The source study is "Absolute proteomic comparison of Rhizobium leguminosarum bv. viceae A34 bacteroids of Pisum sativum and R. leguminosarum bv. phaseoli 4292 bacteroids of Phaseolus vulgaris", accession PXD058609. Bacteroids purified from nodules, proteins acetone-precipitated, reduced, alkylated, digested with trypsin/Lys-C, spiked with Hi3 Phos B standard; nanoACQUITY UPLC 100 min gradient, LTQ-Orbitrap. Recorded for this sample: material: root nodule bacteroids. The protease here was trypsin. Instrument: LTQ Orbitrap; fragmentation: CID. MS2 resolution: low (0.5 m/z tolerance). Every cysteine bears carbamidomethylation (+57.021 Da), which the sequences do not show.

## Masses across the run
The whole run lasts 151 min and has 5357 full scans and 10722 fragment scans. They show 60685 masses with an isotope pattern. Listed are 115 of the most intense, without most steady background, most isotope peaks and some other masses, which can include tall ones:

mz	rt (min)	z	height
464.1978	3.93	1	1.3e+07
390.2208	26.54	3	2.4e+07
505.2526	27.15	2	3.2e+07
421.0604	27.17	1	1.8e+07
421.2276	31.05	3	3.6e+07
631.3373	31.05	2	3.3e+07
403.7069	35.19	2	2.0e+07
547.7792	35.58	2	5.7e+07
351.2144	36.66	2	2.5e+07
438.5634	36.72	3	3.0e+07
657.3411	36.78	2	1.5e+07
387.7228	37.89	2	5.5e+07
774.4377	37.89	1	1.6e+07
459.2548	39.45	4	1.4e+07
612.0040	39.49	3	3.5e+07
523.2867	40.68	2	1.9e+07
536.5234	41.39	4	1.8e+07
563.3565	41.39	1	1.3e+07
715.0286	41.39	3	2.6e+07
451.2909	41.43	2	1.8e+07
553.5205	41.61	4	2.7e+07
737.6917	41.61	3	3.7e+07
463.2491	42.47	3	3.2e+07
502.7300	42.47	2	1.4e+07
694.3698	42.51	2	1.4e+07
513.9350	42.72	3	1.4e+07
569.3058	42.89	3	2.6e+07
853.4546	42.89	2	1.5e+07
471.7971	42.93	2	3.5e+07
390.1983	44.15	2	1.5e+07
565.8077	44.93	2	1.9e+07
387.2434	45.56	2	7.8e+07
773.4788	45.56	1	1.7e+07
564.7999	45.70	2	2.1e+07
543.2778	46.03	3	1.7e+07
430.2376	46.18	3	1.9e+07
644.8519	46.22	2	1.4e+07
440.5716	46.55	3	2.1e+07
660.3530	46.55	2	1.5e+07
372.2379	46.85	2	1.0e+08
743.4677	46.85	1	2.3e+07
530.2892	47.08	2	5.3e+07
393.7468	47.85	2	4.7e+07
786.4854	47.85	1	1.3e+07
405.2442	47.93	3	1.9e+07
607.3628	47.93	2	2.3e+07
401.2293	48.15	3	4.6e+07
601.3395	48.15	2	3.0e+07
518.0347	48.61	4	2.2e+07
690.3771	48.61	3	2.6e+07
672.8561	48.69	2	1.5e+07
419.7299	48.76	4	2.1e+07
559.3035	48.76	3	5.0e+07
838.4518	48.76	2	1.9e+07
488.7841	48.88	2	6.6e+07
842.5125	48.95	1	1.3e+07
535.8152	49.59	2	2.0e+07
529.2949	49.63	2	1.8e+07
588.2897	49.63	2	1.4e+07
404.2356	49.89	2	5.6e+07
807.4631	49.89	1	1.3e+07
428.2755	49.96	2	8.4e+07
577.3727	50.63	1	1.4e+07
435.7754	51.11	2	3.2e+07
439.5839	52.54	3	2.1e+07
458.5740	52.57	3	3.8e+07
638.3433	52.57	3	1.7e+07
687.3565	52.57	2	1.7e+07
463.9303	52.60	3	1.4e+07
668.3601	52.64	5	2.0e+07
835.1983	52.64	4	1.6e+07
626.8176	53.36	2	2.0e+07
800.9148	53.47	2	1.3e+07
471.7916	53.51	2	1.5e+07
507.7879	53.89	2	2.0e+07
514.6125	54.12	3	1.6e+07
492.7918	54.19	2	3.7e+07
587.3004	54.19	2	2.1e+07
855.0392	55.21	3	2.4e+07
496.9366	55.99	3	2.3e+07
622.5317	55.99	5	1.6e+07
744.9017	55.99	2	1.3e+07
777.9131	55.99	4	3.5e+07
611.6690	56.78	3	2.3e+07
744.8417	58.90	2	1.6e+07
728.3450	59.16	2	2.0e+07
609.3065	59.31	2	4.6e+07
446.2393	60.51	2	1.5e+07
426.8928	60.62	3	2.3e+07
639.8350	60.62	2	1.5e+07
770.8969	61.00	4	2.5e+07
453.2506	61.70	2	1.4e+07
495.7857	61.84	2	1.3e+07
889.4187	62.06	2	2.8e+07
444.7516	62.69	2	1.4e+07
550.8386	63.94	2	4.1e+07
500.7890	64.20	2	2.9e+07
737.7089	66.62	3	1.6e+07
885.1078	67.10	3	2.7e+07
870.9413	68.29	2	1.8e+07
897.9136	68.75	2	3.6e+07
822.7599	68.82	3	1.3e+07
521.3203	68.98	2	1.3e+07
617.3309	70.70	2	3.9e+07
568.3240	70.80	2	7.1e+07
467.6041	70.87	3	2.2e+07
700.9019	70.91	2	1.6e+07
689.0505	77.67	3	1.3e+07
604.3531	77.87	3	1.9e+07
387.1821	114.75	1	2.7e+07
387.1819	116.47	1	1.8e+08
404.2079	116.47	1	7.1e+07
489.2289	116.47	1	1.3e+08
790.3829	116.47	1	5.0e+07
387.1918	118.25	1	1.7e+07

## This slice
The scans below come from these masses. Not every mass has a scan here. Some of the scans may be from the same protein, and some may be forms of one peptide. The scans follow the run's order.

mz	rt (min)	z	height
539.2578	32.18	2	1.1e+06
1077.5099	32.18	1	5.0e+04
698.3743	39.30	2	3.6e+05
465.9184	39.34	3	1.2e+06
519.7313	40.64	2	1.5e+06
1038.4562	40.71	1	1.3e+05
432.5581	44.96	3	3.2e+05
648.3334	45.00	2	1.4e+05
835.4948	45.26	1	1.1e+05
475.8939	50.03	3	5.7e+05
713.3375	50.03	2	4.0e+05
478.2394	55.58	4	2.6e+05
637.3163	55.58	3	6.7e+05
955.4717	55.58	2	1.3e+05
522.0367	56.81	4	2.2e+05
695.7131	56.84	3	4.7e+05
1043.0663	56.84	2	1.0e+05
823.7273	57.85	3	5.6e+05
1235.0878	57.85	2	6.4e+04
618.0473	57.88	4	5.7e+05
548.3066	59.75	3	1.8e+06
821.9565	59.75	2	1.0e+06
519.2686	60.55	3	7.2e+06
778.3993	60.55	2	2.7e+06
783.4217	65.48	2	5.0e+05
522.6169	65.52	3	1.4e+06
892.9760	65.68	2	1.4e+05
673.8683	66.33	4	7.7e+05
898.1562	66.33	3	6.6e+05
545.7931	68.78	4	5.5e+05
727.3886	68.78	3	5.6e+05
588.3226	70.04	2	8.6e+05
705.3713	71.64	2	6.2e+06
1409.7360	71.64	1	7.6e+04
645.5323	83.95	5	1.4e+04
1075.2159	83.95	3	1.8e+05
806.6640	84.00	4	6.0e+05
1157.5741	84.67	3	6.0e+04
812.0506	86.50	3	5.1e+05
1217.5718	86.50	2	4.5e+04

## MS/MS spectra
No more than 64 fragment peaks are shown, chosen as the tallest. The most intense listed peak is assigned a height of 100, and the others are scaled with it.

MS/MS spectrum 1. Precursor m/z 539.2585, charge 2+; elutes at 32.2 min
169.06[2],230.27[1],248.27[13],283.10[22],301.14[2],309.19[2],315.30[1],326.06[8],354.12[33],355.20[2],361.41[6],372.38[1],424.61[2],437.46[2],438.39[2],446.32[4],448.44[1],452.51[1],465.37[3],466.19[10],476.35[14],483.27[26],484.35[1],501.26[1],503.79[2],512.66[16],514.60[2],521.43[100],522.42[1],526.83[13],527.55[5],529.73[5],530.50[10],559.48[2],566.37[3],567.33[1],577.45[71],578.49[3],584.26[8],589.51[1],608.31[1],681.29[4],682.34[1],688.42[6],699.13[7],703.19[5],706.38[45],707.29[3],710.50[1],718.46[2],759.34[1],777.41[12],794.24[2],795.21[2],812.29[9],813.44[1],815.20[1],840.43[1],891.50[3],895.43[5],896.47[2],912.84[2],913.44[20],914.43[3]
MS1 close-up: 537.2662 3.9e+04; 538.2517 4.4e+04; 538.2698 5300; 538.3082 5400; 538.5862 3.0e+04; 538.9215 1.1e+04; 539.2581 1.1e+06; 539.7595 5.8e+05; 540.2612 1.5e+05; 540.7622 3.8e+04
Peak identities:
m/z 248.27: y2 +TK
m/z 361.41: y3 +L
m/z 476.35: y4 +D
m/z 577.45: y5 +T
m/z 706.38: y6 +E
m/z 777.41: y7 +A
m/z 891.50: y8 +N
m/z 446.32: y8^2
m/z 301.14: b3 +EGN
m/z 688.42: y6-18
m/z 283.10: b3-18
m/z 483.27: b5-18
m/z 584.26: b6-18
m/z 812.29: b8-18
m/z 913.44: b9-18
m/z 354.12: y6^2 or b4-18
m/z 530.50: p-18^2
m/z 484.35: b5-18 13C
m/z 578.49: y5 13C
m/z 707.29: y6 13C
Top candidate: EGNAETDLTK (prob. 0.99)

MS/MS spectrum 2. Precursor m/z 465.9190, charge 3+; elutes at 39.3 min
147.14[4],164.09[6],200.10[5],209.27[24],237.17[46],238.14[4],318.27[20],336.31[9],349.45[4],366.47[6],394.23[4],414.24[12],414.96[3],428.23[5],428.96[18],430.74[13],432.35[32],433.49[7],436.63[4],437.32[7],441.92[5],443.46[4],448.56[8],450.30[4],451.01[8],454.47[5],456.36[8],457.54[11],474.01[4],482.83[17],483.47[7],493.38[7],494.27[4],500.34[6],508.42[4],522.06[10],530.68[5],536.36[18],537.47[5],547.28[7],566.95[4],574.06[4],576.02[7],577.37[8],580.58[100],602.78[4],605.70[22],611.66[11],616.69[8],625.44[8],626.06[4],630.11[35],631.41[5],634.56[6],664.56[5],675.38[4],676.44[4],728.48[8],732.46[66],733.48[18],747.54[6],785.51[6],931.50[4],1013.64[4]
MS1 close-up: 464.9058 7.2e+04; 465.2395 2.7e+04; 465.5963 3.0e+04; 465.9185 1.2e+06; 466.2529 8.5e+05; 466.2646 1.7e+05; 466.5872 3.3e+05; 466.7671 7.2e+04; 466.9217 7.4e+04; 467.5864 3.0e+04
Peak identities:
m/z 147.14: y1 +K
m/z 432.35: y3 +WV
m/z 547.28: y4 +D
m/z 675.38: y5 +Q
m/z 732.46: y6 +G
m/z 430.74: y7^2 +K
m/z 931.50: y8 +A
m/z 580.58: y10^2 +VE
m/z 630.11: y11^2 +V
m/z 237.17: b2 +HV
m/z 336.31: b3 +V
m/z 536.36: b5 +EA
m/z 664.56: b6 +K
m/z 482.83: b9^2 +GQD
m/z 576.02: b10^2 +W
m/z 625.44: b11^2 +V
m/z 457.54: y8-18^2
m/z 522.06: y9-18^2
m/z 318.27: b3-18
m/z 209.27: a2
m/z 437.32: a4
m/z 616.69: b11-18^2 or b11-17^2
m/z 433.49: y3 13C
m/z 537.47: b5 13C
m/z 733.48: y6 13C
Top candidate: HVVEAKGQDWVK (prob. 0.99)

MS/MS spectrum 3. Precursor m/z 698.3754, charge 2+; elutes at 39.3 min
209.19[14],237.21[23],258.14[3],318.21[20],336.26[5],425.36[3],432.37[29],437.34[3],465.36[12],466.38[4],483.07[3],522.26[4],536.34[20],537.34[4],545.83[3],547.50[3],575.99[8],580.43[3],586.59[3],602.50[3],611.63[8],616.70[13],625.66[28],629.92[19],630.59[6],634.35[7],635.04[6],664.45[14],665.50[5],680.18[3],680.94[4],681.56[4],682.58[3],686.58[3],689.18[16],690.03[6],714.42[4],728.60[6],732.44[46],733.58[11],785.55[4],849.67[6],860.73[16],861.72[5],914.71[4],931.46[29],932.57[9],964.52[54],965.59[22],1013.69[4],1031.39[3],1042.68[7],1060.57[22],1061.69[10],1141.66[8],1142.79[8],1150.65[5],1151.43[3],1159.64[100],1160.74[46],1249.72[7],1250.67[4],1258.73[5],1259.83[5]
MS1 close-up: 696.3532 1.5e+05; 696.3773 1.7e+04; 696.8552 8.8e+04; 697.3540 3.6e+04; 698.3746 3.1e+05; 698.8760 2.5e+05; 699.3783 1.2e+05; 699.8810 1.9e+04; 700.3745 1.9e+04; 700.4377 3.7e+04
The same neutral mass as scan 2, in a different charge state and at about the same time. The peaks in common include scan 2's b10^2, b11^2, y3, y4, y6, y8, y10^2 and y11^2.
Peak identities:
m/z 432.37: y3 +WVK
m/z 547.50: y4 +D
m/z 732.44: y6 +GQ
m/z 860.73: y7 +K
m/z 931.46: y8 +A
m/z 1060.57: y9 +E
m/z 1159.64: y10 +V
m/z 580.43: y10^2
m/z 1258.73: y11 +V
m/z 629.92: y11^2
m/z 237.21: b2 +HV
m/z 336.26: b3 +V
m/z 465.36: b4 +E
m/z 536.34: b5 +A
m/z 664.45: b6 +K
m/z 849.67: b8 +GQ
m/z 964.52: b9 +D
m/z 1150.65: b10 +W
m/z 575.99: b10^2
m/z 1249.72: b11 +V
m/z 625.66: b11^2
m/z 714.42: y6-18
m/z 1042.68: y9-18
m/z 1141.66: y10-18
m/z 318.21: b3-18
m/z 209.19: a2
m/z 437.34: a4
m/z 537.34: b5 13C
m/z 665.50: b6 13C
m/z 733.58: y6 13C
m/z 861.72: y7 13C
m/z 932.57: y8 13C
m/z 965.59: b9 13C
m/z 1061.69: y9 13C
m/z 1160.74: y10 13C
m/z 1250.67: b11 13C
m/z 1259.83: y11 13C
Top candidate: HVVEAKGQDWVK (prob. 0.99)

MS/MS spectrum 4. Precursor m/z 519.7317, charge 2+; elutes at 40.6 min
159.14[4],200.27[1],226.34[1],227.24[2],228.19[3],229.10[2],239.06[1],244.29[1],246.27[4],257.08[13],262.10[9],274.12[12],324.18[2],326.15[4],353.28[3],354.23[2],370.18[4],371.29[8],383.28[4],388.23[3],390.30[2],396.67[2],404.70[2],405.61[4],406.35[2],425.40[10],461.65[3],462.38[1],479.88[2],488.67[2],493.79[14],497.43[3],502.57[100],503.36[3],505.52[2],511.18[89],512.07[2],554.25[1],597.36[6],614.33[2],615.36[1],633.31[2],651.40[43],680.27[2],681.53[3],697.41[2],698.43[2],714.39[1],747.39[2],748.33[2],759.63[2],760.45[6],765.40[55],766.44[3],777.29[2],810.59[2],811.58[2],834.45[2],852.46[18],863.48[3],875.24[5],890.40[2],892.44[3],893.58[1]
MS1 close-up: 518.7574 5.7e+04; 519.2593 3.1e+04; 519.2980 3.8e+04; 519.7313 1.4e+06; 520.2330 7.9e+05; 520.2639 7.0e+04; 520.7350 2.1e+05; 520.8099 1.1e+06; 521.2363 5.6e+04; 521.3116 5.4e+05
Peak identities:
m/z 262.10: y2 +DK
m/z 425.40: y3 +Y
m/z 651.40: y5 +PE
m/z 765.40: y6 +N
m/z 383.28: y6^2
m/z 852.46: y7 +S
m/z 274.12: b2 +WS
m/z 388.23: b3 +N
m/z 892.44: b7
m/z 257.08: b2-17
m/z 370.18: b3-18
m/z 371.29: b3-17
m/z 597.36: b5-17
m/z 760.45: b6-17
m/z 246.27: a2
m/z 511.18: p-18^2
m/z 766.44: y6 13C
m/z 893.58: b7 13C
Top candidate: WSNPEYDK (prob. 0.99)

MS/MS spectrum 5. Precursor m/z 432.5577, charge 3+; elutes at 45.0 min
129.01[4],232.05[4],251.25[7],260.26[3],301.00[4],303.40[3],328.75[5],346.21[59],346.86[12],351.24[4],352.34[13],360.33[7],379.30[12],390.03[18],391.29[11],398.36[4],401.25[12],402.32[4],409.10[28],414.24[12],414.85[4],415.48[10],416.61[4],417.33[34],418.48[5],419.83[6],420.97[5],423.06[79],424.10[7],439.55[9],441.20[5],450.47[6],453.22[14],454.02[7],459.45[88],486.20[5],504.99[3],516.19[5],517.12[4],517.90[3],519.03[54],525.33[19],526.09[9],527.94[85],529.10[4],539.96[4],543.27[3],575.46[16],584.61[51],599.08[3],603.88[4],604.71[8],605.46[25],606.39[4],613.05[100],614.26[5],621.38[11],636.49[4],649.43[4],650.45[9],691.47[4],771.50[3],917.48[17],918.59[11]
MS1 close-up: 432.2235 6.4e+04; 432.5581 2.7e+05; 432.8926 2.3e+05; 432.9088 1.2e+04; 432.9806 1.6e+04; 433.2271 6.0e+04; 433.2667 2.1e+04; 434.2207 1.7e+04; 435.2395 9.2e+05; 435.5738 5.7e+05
Peak identities:
m/z 260.26: y2 +IK
m/z 391.29: y3 +M
m/z 691.47: y5 +YH
m/z 346.21: y5^2
m/z 917.48: y7 +PE
m/z 459.45: y7^2
m/z 527.94: y8^2 +H
m/z 352.34: y8^3
m/z 584.61: y9^2 +I
m/z 390.03: y9^3
m/z 613.05: y10^2 +G
m/z 409.10: y10^3
m/z 129.01: b2 +AG
m/z 379.30: b4 +IH
m/z 605.46: b6 +PE
m/z 303.40: b6^2
m/z 453.22: b8^2 +YH
m/z 519.03: b9^2 +M
m/z 575.46: b10^2 or y9-18^2
m/z 606.39: b6 13C
m/z 918.59: y7 13C
Top candidate: AGIHPEYHMIK (prob. 0.99)

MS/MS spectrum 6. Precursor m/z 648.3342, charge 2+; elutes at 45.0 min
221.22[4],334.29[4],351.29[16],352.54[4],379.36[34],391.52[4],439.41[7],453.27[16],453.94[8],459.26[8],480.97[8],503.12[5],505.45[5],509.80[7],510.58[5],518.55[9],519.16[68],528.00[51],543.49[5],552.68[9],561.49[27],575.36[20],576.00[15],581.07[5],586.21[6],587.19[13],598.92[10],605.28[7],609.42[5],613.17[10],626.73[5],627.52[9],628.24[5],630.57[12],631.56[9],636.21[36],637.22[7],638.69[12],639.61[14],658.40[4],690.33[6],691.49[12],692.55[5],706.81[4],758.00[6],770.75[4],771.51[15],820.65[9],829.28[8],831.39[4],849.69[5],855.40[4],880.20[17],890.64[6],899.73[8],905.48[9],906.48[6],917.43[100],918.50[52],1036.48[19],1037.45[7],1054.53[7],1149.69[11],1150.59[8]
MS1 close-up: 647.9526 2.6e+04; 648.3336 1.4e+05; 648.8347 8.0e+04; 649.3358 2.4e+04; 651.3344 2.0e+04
The same neutral mass as scan 5, at another charge and at about the same time. Shared peaks include scan 5's b6, b8^2, y3, y5, y7, y7^2, y8^2 and y10^2.
Peak identities:
m/z 391.52: y3 +MIK
m/z 691.49: y5 +YH
m/z 820.65: y6 +E
m/z 917.43: y7 +P
m/z 459.26: y7^2
m/z 1054.53: y8 +H
m/z 528.00: y8^2
m/z 613.17: y10^2 +GI
m/z 379.36: b4
m/z 605.28: b6 +PE
m/z 905.48: b8 +YH
m/z 453.27: b8^2
m/z 1036.48: b9 +M
m/z 1149.69: b10 +I
m/z 351.29: a4
m/z 519.16: b9^2 or y8-18^2
m/z 575.36: b10^2 or y9-18^2
m/z 639.61: p-18^2
m/z 692.55: y5 13C
m/z 906.48: b8 13C
m/z 918.50: y7 13C
m/z 1037.45: b9 13C
Top candidate: AGIHPEYHMIK (prob. 0.99)

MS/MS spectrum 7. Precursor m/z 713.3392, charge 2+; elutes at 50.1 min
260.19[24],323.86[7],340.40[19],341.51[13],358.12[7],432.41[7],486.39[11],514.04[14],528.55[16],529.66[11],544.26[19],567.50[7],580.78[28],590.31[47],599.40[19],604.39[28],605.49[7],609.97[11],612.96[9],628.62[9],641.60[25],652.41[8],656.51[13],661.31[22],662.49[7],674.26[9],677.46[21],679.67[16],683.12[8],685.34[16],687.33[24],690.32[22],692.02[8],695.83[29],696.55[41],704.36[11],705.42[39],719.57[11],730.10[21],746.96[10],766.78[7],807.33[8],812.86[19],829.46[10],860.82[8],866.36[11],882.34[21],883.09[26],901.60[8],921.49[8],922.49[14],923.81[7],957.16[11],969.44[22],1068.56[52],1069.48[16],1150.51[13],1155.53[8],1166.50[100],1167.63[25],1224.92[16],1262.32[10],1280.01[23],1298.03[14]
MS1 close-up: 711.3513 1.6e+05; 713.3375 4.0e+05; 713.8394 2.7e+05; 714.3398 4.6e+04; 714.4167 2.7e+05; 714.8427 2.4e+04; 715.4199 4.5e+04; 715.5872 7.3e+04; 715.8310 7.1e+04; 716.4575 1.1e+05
Peak identities:
m/z 260.19: y2 +LK
m/z 604.39: y5 +TKD
m/z 882.34: y7 +YD
m/z 1068.56: y8 +W
m/z 656.51: y10^2 +DQ
m/z 358.12: b3 +NDQ
m/z 544.26: b4 +W
m/z 1166.50: b9
m/z 690.32: b5-17
m/z 704.36: p-18^2
m/z 605.49: y5 13C
m/z 1069.48: y8 13C
m/z 1167.63: b9 13C
Top candidate: NDQWYDTKDLK (prob. 0.99)

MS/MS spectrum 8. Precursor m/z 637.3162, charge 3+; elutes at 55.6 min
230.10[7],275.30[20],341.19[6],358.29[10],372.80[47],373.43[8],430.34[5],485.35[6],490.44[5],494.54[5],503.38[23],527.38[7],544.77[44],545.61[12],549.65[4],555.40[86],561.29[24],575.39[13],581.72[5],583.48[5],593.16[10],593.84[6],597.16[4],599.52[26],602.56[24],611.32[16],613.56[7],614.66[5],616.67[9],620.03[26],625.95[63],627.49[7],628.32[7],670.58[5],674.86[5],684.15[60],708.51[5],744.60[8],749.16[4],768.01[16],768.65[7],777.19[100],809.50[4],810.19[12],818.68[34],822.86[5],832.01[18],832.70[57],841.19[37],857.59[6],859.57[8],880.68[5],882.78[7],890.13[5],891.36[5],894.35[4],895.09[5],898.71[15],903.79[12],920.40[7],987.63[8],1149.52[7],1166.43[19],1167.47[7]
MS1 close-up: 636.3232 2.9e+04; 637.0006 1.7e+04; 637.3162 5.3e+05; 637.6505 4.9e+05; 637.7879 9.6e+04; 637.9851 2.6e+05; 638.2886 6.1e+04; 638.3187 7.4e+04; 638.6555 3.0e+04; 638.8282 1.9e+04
Against scan 7, the neutral mass is about 484.26 Da heavier. The peaks in common include that scan's b3 and b9. Moved by the same mass, divided by the ion's charge: that scan's y2 to 744.60 (y7 here), y10^2 to 898.71 (y15^2 here).
Peak identities:
m/z 275.30: y3 +GAK
m/z 503.38: y5 +ID
m/z 744.60: y7 +LK
m/z 372.80: y7^2
m/z 859.57: y8 +D
m/z 430.34: y8^2
m/z 987.63: y9 +K
m/z 494.54: y9^2
m/z 544.77: y10^2 +T
m/z 602.56: y11^2 +D
m/z 684.15: y12^2 +Y
m/z 777.19: y13^2 +W
m/z 841.19: y14^2 +Q
m/z 561.29: y14^3
m/z 898.71: y15^2 +D
m/z 599.52: y15^3
m/z 230.10: b2 +ND
m/z 358.29: b3 +Q
m/z 1166.43: b9
m/z 818.68: b13^2
m/z 882.78: b15^2 +GA
m/z 768.01: y13-18^2
m/z 832.01: y14-18^2
m/z 341.19: b3-17
m/z 1167.47: b9 13C
Top candidate: NDQWYDTKDLKIDGAK (prob. 0.99)

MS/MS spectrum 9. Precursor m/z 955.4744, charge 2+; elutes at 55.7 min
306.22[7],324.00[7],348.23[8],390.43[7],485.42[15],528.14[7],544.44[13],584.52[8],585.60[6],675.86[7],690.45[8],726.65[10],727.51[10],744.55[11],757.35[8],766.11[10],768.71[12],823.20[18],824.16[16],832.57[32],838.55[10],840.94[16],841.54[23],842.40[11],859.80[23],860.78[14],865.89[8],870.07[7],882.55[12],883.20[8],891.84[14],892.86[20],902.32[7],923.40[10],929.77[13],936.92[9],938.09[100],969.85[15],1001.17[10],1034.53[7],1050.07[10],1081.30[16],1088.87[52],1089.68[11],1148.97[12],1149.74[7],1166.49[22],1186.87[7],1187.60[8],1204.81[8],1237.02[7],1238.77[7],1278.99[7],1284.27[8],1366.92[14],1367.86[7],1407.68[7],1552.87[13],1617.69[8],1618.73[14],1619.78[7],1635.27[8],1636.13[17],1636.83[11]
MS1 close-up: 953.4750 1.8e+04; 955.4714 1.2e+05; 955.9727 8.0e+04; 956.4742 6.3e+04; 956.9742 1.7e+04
The same neutral mass as scan 8, in a different charge state and at about the same time. Recurring here: that scan's b9, y7 and y8.
Peak identities:
m/z 390.43: y4
m/z 744.55: y7 +LKI
m/z 859.80: y8 +D
m/z 1088.87: y10 +TK
m/z 1366.92: y12 +YD
m/z 1552.87: y13 +W
m/z 544.44: b4
m/z 923.40: b7 +YDT
m/z 1166.49: b9 +KD
m/z 1407.68: b11 +LK
m/z 1636.13: b13 +ID
m/z 726.65: y7-18
m/z 969.85: y9-18
m/z 1186.87: y11-17
m/z 690.45: b5-17
m/z 1034.53: b8-17
m/z 485.42: y5-18 or y9-18^2
m/z 860.78: y8 13C
m/z 1089.68: y10 13C
m/z 1367.86: y12 13C
Top candidate: NDQWYDTKDLKIDGAK (prob. 0.99)

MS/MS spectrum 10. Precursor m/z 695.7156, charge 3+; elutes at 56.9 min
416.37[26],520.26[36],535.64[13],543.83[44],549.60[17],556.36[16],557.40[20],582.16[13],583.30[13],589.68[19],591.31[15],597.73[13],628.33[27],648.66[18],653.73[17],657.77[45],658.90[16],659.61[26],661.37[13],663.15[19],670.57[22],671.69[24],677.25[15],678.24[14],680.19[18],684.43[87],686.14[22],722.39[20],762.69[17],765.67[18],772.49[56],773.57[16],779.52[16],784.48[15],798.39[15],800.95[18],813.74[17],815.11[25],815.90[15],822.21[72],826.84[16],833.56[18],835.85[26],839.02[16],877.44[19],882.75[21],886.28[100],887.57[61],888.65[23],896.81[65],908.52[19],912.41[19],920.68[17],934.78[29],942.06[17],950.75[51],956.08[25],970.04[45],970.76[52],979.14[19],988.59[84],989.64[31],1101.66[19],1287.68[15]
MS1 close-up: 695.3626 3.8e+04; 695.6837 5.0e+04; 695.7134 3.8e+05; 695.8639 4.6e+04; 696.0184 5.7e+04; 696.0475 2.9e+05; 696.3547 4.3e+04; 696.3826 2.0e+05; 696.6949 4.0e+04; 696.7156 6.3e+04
Peak identities:
m/z 416.37: y4
m/z 772.49: y7 +LNE
m/z 887.57: y8 +D
m/z 988.59: y9 +T
m/z 1101.66: y10 +I
m/z 1287.68: y12 +GE
m/z 765.67: y14^2 +NK
m/z 822.21: y15^2 +I
m/z 886.28: y16^2 +K
m/z 950.75: y17^2 +E
m/z 556.36: b5
m/z 670.57: b6 +N
m/z 549.60: b10^2
m/z 920.68: b17^2
m/z 970.04: b18^2 +V
m/z 657.77: b12^2 or y18^3
m/z 773.57: y7 13C
m/z 888.65: y8 13C
m/z 989.64: y9 13C
Top candidate: NAEKINKGEITDLNELGVK (prob. 0.99)

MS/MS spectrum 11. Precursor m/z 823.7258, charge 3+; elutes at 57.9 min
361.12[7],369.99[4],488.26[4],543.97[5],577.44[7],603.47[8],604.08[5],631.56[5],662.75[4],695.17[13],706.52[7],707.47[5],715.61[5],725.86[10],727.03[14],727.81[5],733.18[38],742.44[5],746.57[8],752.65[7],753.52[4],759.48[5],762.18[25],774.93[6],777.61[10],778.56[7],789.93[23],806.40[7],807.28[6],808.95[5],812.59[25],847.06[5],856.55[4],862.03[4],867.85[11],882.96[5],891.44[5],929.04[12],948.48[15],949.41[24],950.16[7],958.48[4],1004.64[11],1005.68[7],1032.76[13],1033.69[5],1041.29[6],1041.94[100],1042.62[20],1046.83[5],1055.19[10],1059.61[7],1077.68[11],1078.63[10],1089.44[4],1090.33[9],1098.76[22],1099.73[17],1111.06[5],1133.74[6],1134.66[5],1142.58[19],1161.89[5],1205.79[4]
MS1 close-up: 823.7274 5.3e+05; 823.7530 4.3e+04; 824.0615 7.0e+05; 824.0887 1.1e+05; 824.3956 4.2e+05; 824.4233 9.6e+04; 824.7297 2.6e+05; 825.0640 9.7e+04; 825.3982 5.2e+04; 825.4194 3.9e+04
Peak identities:
m/z 577.44: y5
m/z 706.52: y6 +E
m/z 948.48: y9 +GNA
m/z 1077.68: y10 +E
m/z 1205.79: y11 +K
m/z 603.47: y11^2
m/z 725.86: y13^2 +MI
m/z 1041.94: y18^2
m/z 695.17: y18^3
m/z 1098.76: y19^2 +N
m/z 733.18: y19^3
m/z 1055.19: b18^2
m/z 1032.76: y18-18^2
m/z 777.61: y7 or b6
m/z 1078.63: y10 13C
Top candidate: WSNPEYDKMIKEGNAETDLTK (prob. 0.99)

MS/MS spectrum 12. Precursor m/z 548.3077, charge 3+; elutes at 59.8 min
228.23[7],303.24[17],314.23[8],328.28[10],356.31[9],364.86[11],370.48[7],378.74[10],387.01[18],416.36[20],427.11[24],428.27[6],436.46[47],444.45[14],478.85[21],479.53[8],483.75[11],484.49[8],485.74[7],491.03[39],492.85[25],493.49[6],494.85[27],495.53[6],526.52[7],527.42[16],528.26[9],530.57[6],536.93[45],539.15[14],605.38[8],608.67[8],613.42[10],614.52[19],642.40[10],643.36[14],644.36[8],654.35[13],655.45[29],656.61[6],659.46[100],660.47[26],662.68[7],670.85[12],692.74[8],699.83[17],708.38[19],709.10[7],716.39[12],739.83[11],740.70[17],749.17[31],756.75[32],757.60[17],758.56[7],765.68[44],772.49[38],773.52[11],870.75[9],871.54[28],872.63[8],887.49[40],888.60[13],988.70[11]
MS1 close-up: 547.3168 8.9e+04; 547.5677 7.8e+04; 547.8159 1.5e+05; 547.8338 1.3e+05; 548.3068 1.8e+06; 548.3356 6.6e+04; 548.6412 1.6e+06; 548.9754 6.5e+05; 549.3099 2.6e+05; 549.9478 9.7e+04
Relative to scan 10, the neutral mass is about 442.22 Da lighter. The peaks in common include scan 10's y4, y7, y8, y9 and y14^2. Shifted by that mass, divided by the ion's charge: that scan's b18^2 to 749.17 (b14^2 here), y10 to 659.46 (y6 here).
Peak identities:
m/z 303.24: y3 +GVK
m/z 416.36: y4 +L
m/z 659.46: y6 +NE
m/z 772.49: y7 +L
m/z 387.01: y7^2
m/z 887.49: y8 +D
m/z 444.45: y8^2
m/z 988.70: y9 +T
m/z 494.85: y9^2
m/z 708.38: y13^2
m/z 765.68: y14^2 +N
m/z 356.31: b3 +INK
m/z 655.45: b6 +GEI
m/z 378.74: b7^2 +T
m/z 871.54: b8 +D
m/z 436.46: b8^2
m/z 492.85: b9^2 +L
m/z 614.52: b11^2 +NE
m/z 670.85: b12^2 +L
m/z 749.17: b14^2 +GV
m/z 527.42: y5-18
m/z 642.40: y6-17
m/z 605.38: b11-18^2
m/z 328.28: a3 or b6^2
m/z 656.61: b6 13C
m/z 660.47: y6 13C
m/z 773.52: y7 13C
m/z 872.63: b8 13C
m/z 888.60: y8 13C
Top candidate: INKGEITDLNELGVK (prob. 0.99)

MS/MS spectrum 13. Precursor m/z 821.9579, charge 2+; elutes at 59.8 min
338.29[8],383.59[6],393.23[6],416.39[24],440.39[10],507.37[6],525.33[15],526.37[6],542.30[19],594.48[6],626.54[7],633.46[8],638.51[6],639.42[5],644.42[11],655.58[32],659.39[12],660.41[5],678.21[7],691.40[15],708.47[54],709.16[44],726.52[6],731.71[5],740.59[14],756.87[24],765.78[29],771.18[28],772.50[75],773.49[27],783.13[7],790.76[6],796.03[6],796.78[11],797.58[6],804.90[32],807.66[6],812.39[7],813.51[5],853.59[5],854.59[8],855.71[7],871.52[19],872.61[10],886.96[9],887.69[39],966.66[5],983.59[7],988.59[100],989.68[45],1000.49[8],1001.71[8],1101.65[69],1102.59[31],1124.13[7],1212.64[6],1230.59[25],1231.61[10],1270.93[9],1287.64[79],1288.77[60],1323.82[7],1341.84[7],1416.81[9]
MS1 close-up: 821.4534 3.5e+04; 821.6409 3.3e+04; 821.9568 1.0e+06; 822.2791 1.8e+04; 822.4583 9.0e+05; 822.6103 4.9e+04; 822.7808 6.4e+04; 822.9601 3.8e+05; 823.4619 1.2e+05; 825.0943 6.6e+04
Same neutral mass as scan 12, at another charge and at about the same time. The peaks in common include that scan's b8, y4, y6, y7, y8, y9, y13^2 and y14^2.
Peak identities:
m/z 416.39: y4
m/z 659.39: y6 +NE
m/z 772.50: y7 +L
m/z 887.69: y8 +D
m/z 988.59: y9 +T
m/z 1101.65: y10 +I
m/z 1230.59: y11 +E
m/z 1287.64: y12 +G
m/z 644.42: y12^2
m/z 708.47: y13^2 +K
m/z 765.78: y14^2 +N
m/z 542.30: b5
m/z 655.58: b6 +I
m/z 871.52: b8 +TD
m/z 1212.64: y11-18
m/z 338.29: b3-18
m/z 525.33: b5-17
m/z 638.51: b6-17
m/z 853.59: b8-18
m/z 854.59: b8-17
m/z 966.66: b9-18
m/z 1323.82: b12-17
m/z 526.37: b5-17 13C
m/z 660.41: y6 13C
m/z 773.49: y7 13C
m/z 872.61: b8 13C
m/z 989.68: y9 13C
m/z 1102.59: y10 13C
m/z 1231.61: y11 13C
m/z 1288.77: y12 13C
Top candidate: INKGEITDLNELGVK (prob. 0.99)

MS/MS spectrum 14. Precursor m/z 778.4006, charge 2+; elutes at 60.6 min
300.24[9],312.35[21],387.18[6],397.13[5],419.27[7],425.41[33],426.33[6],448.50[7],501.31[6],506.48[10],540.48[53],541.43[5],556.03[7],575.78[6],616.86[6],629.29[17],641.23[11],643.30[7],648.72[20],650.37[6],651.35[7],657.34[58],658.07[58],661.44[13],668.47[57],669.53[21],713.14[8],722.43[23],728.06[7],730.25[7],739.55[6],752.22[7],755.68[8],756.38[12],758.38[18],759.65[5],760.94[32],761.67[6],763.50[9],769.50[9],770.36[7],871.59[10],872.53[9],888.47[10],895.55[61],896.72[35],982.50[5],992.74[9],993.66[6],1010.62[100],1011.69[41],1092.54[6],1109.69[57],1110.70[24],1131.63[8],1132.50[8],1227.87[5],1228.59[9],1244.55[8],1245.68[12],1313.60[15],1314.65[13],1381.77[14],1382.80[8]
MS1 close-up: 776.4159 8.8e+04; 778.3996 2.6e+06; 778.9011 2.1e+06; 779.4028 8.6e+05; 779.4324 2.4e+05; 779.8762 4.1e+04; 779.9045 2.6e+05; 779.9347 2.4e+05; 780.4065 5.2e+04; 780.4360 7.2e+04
Peak identities:
m/z 312.35: y2 +HR
m/z 425.41: y3 +I
m/z 540.48: y4 +D
m/z 668.47: y5 +Q
m/z 895.55: y7 +NI
m/z 448.50: y7^2
m/z 1010.62: y8 +D
m/z 1109.69: y9 +V
m/z 657.34: y11^2 +GF
m/z 300.24: b3 +IEG
m/z 661.44: b6 +FVD
m/z 888.47: b8 +NI
m/z 1131.63: b10 +QD
m/z 1381.77: b12 +IH
m/z 650.37: y5-18
m/z 651.35: y5-17
m/z 763.50: y6-18
m/z 713.14: y12-18^2
m/z 643.30: b6-18
m/z 758.38: b7-17
m/z 871.59: b8-17
m/z 419.27: a4
m/z 769.50: p-18^2
m/z 426.33: y3 13C
m/z 541.43: y4 13C
m/z 669.53: y5 13C
m/z 896.72: y7 13C
m/z 1011.69: y8 13C
m/z 1110.70: y9 13C
m/z 1382.80: b12 13C
Top candidate: IEGFVDNIQDIHR (prob. 0.99)

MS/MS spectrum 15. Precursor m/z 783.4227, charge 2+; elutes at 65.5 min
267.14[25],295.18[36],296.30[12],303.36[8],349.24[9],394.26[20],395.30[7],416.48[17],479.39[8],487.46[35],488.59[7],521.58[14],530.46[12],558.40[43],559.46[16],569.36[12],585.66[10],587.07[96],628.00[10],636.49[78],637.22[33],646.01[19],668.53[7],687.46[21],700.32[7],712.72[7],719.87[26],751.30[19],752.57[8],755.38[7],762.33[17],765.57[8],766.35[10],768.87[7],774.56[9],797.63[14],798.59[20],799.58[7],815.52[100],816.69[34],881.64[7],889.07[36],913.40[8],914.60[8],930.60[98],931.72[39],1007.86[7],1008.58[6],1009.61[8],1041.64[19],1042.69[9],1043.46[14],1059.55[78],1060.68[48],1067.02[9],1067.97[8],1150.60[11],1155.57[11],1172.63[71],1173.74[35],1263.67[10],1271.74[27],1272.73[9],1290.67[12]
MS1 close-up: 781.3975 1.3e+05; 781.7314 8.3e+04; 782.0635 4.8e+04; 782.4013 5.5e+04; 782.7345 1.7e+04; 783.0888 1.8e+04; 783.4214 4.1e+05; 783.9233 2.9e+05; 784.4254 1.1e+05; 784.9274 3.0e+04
Peak identities:
m/z 303.36: y2 +KR
m/z 416.48: y3 +L
m/z 487.46: y4 +A
m/z 558.40: y5 +A
m/z 687.46: y6 +E
m/z 815.52: y7 +Q
m/z 930.60: y8 +D
m/z 1059.55: y9 +E
m/z 530.46: y9^2
m/z 1172.63: y10 +L
m/z 587.07: y10^2
m/z 1271.74: y11 +V
m/z 295.18: b2 +FF
m/z 394.26: b3 +V
m/z 751.30: b6 +LED
m/z 1008.58: b8 +QE
m/z 1150.60: b10 +AA
m/z 1263.67: b11 +L
m/z 798.59: y7-17
m/z 913.40: y8-17
m/z 1041.64: y9-18
m/z 267.14: a2
m/z 479.39: a4
m/z 636.49: y11^2 or b5
m/z 774.56: p-18^2
m/z 395.30: b3 13C
m/z 488.59: y4 13C
m/z 559.46: y5 13C
m/z 799.58: y7-17 13C
m/z 816.69: y7 13C
m/z 931.72: y8 13C
m/z 1042.69: y9-18 13C
m/z 1060.68: y9 13C
m/z 1173.74: y10 13C
m/z 1272.73: y11 13C
Top candidate: FFVLEDQEAALKR (prob. 0.99)

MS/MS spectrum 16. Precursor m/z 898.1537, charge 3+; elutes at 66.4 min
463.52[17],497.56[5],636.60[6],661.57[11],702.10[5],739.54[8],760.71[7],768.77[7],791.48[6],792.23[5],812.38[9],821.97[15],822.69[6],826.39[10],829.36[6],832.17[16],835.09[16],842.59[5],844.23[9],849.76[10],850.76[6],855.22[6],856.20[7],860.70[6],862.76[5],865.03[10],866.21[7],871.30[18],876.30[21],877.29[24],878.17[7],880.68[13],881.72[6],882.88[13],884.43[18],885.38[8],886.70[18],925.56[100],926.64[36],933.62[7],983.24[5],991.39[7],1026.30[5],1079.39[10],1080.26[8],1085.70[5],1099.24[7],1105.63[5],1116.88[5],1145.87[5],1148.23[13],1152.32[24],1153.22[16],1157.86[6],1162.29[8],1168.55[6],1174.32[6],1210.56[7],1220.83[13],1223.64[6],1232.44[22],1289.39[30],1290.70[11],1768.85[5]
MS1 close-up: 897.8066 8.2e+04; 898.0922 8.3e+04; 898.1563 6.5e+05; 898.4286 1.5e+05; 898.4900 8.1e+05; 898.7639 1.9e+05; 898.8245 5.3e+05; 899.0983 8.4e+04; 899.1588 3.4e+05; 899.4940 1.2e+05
Peak identities:
m/z 925.56: y9
m/z 463.52: y9^2
m/z 1210.56: y11 +WV
m/z 1148.23: y21^2
m/z 860.70: y24^3 +GNI
m/z 835.09: b15^2
m/z 884.43: b16^2 +V
m/z 849.76: b24^3
m/z 826.39: b15-17^2 or b15-18^2
m/z 926.64: y9 13C
Top candidate: IGNIVTNGPYKPVEWVPGSHVTTVK (prob. 0.90)

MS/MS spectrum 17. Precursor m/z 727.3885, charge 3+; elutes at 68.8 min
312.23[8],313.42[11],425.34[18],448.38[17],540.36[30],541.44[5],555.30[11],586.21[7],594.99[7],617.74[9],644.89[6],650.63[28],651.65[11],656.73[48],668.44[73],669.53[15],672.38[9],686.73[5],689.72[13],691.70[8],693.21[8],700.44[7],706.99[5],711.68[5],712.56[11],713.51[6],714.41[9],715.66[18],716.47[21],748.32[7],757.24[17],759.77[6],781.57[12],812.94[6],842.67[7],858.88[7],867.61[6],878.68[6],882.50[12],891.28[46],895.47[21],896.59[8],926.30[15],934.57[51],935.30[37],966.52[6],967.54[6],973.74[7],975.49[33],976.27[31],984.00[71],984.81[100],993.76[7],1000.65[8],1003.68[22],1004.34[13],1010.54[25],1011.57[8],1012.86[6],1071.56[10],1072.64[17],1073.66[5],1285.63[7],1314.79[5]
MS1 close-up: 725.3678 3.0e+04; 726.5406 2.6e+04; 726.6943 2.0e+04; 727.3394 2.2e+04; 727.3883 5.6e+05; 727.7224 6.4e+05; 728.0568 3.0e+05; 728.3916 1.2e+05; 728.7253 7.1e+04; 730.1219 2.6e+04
Relative to scan 14, the neutral mass is about 624.36 Da heavier. The peaks in common include that scan's y2, y3, y4, y5, y7, y7^2 and y8. Shifted by that mass: scan 14's b6 to 1285.63 (b12 here).
Peak identities:
m/z 312.23: y2 +HR
m/z 425.34: y3 +I
m/z 540.36: y4 +D
m/z 668.44: y5 +Q
m/z 781.57: y6 +I
m/z 895.47: y7 +N
m/z 448.38: y7^2
m/z 1010.54: y8 +D
m/z 555.30: y9^2 +V
m/z 842.67: y14^2
m/z 891.28: y15^2 +P
m/z 934.57: y16^2 +S
m/z 984.00: y17^2 +V
m/z 656.73: y17^3
m/z 689.72: y18^3 +V
m/z 313.42: b6^2
m/z 867.61: b8 +IE
m/z 1071.56: b10 +GF
m/z 1285.63: b12 +VD
m/z 700.44: b13^2 +N
m/z 757.24: b14^2 +I
m/z 878.68: b16^2 +QD
m/z 935.30: b17^2 +I
m/z 1003.68: b18^2 +H
m/z 541.44: y4 13C
m/z 669.53: y5 13C
m/z 896.59: y7 13C
m/z 1011.57: y8 13C
Top candidate: NVVSPKIEGFVDNIQDIHR (prob. 0.99)

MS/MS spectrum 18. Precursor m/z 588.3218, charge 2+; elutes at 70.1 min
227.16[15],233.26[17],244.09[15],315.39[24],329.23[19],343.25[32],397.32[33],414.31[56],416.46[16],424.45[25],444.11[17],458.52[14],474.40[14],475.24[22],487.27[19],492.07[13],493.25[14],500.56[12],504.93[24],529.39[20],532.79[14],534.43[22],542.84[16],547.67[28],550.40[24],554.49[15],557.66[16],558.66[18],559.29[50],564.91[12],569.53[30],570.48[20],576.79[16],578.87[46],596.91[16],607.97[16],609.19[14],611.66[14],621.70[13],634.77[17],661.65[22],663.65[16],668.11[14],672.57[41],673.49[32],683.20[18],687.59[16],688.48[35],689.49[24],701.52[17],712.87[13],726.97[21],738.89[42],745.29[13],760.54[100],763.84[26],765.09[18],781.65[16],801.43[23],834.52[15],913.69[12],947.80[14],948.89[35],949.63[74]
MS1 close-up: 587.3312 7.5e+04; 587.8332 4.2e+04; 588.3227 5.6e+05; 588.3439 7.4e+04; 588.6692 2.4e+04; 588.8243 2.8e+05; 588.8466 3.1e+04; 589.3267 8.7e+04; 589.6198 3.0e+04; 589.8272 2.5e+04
Peak identities: no ion series assigned
Top candidate: unidentified

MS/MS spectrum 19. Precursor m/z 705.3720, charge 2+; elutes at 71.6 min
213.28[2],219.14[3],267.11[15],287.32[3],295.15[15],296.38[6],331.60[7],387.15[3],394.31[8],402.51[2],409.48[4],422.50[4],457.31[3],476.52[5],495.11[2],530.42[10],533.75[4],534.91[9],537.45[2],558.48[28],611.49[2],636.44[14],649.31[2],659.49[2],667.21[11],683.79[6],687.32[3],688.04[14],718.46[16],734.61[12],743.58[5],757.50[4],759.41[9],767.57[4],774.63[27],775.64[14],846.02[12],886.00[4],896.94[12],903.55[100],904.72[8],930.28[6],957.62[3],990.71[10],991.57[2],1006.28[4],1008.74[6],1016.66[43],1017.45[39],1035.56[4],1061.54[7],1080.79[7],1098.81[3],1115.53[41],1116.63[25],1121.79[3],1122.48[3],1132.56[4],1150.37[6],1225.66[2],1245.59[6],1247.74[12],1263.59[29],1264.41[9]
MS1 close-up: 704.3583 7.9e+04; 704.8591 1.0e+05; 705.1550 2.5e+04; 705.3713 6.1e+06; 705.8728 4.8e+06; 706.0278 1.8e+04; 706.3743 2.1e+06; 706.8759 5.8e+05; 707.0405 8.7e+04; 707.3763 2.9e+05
Relative to scan 15, the neutral mass is about 156.10 Da lighter. Shared peaks include scan 15's b2, b3, b8 and b11. Shifted by that mass: that scan's y5 to 402.51 (y4 here), y7 to 659.49 (y6 here), y8 to 774.63 (y7 here), y9 to 903.55 (y8 here), y10 to 1016.66 (y9 here).
Peak identities:
m/z 402.51: y4
m/z 659.49: y6 +QE
m/z 774.63: y7 +D
m/z 903.55: y8 +E
m/z 1016.66: y9 +L
m/z 1115.53: y10 +V
m/z 558.48: y10^2
m/z 295.15: b2 +FF
m/z 394.31: b3 +V
m/z 636.44: b5 +LE
m/z 1008.74: b8 +DQE
m/z 1263.59: b11 +AAL
m/z 757.50: y7-17
m/z 990.71: b8-18
m/z 1061.54: b9-18
m/z 1132.56: b10-18
m/z 267.11: a2
m/z 775.64: y7 13C
m/z 904.72: y8 13C
m/z 1116.63: y10 13C
m/z 1264.41: b11 13C
Top candidate: FFVLEDQEAALK (prob. 0.99)

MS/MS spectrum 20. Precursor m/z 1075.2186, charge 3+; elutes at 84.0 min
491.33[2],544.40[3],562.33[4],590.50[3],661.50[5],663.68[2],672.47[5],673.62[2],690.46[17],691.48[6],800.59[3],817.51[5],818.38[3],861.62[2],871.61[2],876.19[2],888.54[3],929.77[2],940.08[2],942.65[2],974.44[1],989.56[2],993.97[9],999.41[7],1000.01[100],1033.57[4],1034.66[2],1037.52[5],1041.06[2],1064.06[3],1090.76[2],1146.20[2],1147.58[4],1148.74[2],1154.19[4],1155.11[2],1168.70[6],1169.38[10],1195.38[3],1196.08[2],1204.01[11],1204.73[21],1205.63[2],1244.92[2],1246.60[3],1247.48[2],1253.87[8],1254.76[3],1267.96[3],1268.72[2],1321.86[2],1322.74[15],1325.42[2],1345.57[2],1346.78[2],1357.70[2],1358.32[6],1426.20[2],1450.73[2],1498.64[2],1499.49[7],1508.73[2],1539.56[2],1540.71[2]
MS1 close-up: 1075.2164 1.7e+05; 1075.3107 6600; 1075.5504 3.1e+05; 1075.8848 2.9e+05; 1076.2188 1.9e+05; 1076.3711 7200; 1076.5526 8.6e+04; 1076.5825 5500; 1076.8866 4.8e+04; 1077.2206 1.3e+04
Peak identities:
m/z 690.46: y6
m/z 1033.57: y9 +SQK
m/z 1147.58: y10 +N
m/z 1246.60: y11 +V
m/z 1168.70: y20^2
m/z 1253.87: y22^2 +VA
m/z 817.51: b8
m/z 888.54: b9 +A
m/z 940.08: b17^2
m/z 1204.01: y21^2 or b22^2
m/z 691.48: y6 13C
m/z 1034.66: y9 13C
m/z 1148.74: y10 13C
m/z 1247.48: y11 13C
Top candidate: NLPGQAHVAPFSGLYYYVVNSQKPPFSDK (prob. 0.99)

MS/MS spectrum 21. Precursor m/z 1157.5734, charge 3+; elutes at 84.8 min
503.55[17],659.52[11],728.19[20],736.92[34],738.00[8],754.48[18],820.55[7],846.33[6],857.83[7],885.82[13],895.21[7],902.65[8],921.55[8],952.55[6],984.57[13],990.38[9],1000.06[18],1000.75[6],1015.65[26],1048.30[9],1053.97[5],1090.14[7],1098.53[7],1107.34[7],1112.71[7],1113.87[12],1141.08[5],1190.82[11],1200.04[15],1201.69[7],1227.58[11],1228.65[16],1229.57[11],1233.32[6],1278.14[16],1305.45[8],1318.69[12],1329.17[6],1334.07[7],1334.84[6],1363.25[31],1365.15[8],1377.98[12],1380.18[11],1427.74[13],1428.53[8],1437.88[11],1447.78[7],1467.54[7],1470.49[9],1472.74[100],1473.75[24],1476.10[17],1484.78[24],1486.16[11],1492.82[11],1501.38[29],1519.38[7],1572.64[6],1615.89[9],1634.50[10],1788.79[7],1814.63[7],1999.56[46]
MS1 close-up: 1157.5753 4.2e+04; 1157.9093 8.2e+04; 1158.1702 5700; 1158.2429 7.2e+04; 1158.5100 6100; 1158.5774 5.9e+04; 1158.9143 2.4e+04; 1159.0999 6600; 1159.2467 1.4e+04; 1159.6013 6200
Peak identities:
m/z 1190.82: y11
m/z 1318.69: y12 +Q
m/z 1472.74: y14 +PG
m/z 736.92: y14^2
m/z 1113.87: y21^2
m/z 1228.65: y23^2 +TE
m/z 1278.14: y24^2 +V
m/z 1363.25: y26^2 +GL
m/z 1427.74: y27^2 +E
m/z 952.55: y27^3
m/z 1501.38: y28^2 +F
m/z 1015.65: b10
m/z 895.21: b17^2
m/z 1000.06: b19^2 +PI
m/z 1141.08: b22^2 +PGQ
m/z 1377.98: b26^2
m/z 1484.78: b28^2 +TI
m/z 1634.50: b31^2 +SPD
m/z 1476.10: b28-18^2
m/z 1519.38: b29-18^2
m/z 1473.75: y14 13C
Top candidate: IAGDIFEGLVTEDAKDNPIPGQAESWTISPDGK (prob. 0.99)

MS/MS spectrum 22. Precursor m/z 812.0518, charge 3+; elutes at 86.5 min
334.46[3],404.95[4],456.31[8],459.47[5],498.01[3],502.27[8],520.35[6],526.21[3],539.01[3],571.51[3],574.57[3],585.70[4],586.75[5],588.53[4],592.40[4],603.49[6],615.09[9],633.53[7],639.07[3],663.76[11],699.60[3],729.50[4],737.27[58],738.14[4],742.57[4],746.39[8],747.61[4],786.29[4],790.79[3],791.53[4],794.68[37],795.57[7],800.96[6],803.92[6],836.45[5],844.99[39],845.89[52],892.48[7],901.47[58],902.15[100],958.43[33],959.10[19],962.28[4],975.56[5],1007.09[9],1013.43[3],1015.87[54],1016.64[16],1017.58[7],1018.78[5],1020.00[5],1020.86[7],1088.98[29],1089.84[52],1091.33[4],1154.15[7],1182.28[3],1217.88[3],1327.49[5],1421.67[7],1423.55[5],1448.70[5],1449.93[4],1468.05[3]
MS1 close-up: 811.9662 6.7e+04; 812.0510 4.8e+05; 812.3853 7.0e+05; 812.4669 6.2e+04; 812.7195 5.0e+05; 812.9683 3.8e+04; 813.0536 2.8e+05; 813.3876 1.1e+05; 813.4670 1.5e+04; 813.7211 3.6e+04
Peak identities:
m/z 592.40: y4
m/z 663.76: y10^2
m/z 737.27: y11^2 +F
m/z 794.68: y12^2 +D
m/z 844.99: y13^2 +T
m/z 901.47: y14^2 +L
m/z 958.43: y15^2 +I
m/z 1015.87: y16^2 +D
m/z 1088.98: y17^2 +F
m/z 1182.28: y19^2 +GE
m/z 520.35: b5
m/z 746.39: b7 +IL
m/z 502.27: b5-18
m/z 615.09: y9^2 or b6-18
Top candidate: AGEFDILTDFPTDQYEWMKK (prob. 0.99)

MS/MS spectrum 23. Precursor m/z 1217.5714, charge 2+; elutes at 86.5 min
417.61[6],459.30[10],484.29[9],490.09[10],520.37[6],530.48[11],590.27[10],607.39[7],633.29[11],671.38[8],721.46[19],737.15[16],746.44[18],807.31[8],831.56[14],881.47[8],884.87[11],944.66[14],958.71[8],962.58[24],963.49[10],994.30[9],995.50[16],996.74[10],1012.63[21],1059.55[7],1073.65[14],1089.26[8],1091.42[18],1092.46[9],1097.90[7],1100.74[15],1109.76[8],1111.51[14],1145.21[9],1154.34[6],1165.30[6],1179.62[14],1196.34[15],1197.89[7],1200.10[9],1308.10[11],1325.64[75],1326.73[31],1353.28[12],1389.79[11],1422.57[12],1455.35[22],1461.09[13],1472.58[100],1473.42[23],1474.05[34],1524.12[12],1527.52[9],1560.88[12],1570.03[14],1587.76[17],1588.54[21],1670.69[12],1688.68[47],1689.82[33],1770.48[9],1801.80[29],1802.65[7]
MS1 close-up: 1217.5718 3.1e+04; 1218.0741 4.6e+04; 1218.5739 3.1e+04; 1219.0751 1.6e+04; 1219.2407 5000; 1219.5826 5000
Same neutral mass as scan 22, at another charge and at about the same time. The peaks in common include that scan's b5, b7, y11^2 and y17^2.
Peak identities:
m/z 721.46: y5
m/z 1012.63: y7 +QY
m/z 1325.64: y10 +PTD
m/z 1472.58: y11 +F
m/z 737.15: y11^2
m/z 1587.76: y12 +D
m/z 1688.68: y13 +T
m/z 1801.80: y14 +L
m/z 1089.26: y17^2 +FDI
m/z 520.37: b5
m/z 633.29: b6 +I
m/z 746.44: b7 +L
m/z 962.58: b9 +TD
m/z 1109.76: b10 +F
m/z 1422.57: b13 +PTD
m/z 995.50: y7-17
m/z 944.66: b9-18
m/z 1091.42: b10-18
m/z 963.49: b9 13C
m/z 1092.46: b10-18 13C
m/z 1326.73: y10 13C
m/z 1473.42: y11 13C
m/z 1689.82: y13 13C
m/z 1802.65: y14 13C
Top candidate: AGEFDILTDFPTDQYEWMKK (prob. 0.99)

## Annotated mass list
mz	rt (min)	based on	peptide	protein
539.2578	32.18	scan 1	EGNAETDLTK	Peptide ABC transporter substrate-binding protein (A0A4Q1TXF0)
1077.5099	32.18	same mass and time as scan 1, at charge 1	EGNAETDLTK	Peptide ABC transporter substrate-binding protein (A0A4Q1TXF0)
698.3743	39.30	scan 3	HVVEAKGQDWVK	Peptide ABC transporter substrate-binding protein (A0A4Q1TXF0)
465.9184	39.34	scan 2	HVVEAKGQDWVK	Peptide ABC transporter substrate-binding protein (A0A4Q1TXF0)
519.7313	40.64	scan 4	WSNPEYDK	Peptide ABC transporter substrate-binding protein (A0A4Q1TXF0)
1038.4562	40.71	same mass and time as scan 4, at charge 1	WSNPEYDK	Peptide ABC transporter substrate-binding protein (A0A4Q1TXF0)
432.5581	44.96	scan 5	AGIHPEYHMIK	rpmE
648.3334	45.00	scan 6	AGIHPEYHMIK	rpmE
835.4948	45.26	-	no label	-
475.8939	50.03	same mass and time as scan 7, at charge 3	NDQWYDTKDLK	Peptide ABC transporter substrate-binding protein (A0A4Q1TXF0)
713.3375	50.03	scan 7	NDQWYDTKDLK	Peptide ABC transporter substrate-binding protein (A0A4Q1TXF0)
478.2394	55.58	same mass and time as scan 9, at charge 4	NDQWYDTKDLKIDGAK	Peptide ABC transporter substrate-binding protein (A0A4Q1TXF0)
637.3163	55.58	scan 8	NDQWYDTKDLKIDGAK	Peptide ABC transporter substrate-binding protein (A0A4Q1TXF0)
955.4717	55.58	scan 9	NDQWYDTKDLKIDGAK	Peptide ABC transporter substrate-binding protein (A0A4Q1TXF0)
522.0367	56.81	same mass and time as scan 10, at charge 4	NAEKINKGEITDLNELGVK	Peptide ABC transporter substrate-binding protein (A0A4Q1TXF0)
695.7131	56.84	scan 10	NAEKINKGEITDLNELGVK	Peptide ABC transporter substrate-binding protein (A0A4Q1TXF0)
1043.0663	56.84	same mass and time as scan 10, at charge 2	NAEKINKGEITDLNELGVK	Peptide ABC transporter substrate-binding protein (A0A4Q1TXF0)
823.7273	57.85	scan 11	WSNPEYDKMIKEGNAETDLTK	Peptide ABC transporter substrate-binding protein (A0A4Q1TXF0)
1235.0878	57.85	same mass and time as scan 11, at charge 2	WSNPEYDKMIKEGNAETDLTK	Peptide ABC transporter substrate-binding protein (A0A4Q1TXF0)
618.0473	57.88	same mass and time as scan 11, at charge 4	WSNPEYDKMIKEGNAETDLTK	Peptide ABC transporter substrate-binding protein (A0A4Q1TXF0)
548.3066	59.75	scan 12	INKGEITDLNELGVK	Peptide ABC transporter substrate-binding protein (A0A4Q1TXF0)
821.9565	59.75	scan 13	INKGEITDLNELGVK	Peptide ABC transporter substrate-binding protein (A0A4Q1TXF0)
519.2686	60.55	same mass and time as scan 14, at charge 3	IEGFVDNIQDIHR	Peptide ABC transporter substrate-binding protein (A0A4Q1TXF0)
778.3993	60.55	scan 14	IEGFVDNIQDIHR	Peptide ABC transporter substrate-binding protein (A0A4Q1TXF0)
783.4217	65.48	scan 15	FFVLEDQEAALKR	Peptide ABC transporter substrate-binding protein (A0A4Q1TXF0)
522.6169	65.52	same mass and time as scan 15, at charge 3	FFVLEDQEAALKR	Peptide ABC transporter substrate-binding protein (A0A4Q1TXF0)
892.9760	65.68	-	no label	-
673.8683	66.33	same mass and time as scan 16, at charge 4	IGNIVTNGPYKPVEWVPGSHVTTVK	Peptide ABC transporter substrate-binding protein (A0A4Q1TXF0)
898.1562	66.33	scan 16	IGNIVTNGPYKPVEWVPGSHVTTVK	Peptide ABC transporter substrate-binding protein (A0A4Q1TXF0)
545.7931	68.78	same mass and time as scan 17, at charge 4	NVVSPKIEGFVDNIQDIHR	Peptide ABC transporter substrate-binding protein (A0A4Q1TXF0)
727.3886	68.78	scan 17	NVVSPKIEGFVDNIQDIHR	Peptide ABC transporter substrate-binding protein (A0A4Q1TXF0)
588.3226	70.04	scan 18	no label	-
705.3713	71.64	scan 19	FFVLEDQEAALK	Peptide ABC transporter substrate-binding protein (A0A4Q1TXF0)
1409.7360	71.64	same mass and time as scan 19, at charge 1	FFVLEDQEAALK	Peptide ABC transporter substrate-binding protein (A0A4Q1TXF0)
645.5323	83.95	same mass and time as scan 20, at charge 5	NLPGQAHVAPFSGLYYYVVNSQKPPFSDK	Peptide ABC transporter substrate-binding protein (A0A4Q1TXF0)
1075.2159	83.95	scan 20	NLPGQAHVAPFSGLYYYVVNSQKPPFSDK	Peptide ABC transporter substrate-binding protein (A0A4Q1TXF0)
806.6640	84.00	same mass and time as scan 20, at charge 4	NLPGQAHVAPFSGLYYYVVNSQKPPFSDK	Peptide ABC transporter substrate-binding protein (A0A4Q1TXF0)
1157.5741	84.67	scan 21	IAGDIFEGLVTEDAKDNPIPGQAESWTISPDGK	Peptide ABC transporter substrate-binding protein (A0A4Q1TXF0)
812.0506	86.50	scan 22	AGEFDILTDFPTDQYEWMKK	Peptide ABC transporter substrate-binding protein (A0A4Q1TXF0)
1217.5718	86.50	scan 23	AGEFDILTDFPTDQYEWMKK	Peptide ABC transporter substrate-binding protein (A0A4Q1TXF0)

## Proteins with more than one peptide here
- Scans 1, 2, 3, 4, 7, 8, 9, 10, 11, 12, 13, 14, 15, 16, 17, 19, 20, 21, 22 and 23: 16 peptides of Peptide ABC transporter substrate-binding protein (B5P46_16770, A0A4Q1TXF0). These scans cover residues 51-83, 131-149, 182-247, 250-298, 452-472 and 500-518 of its 526 residues.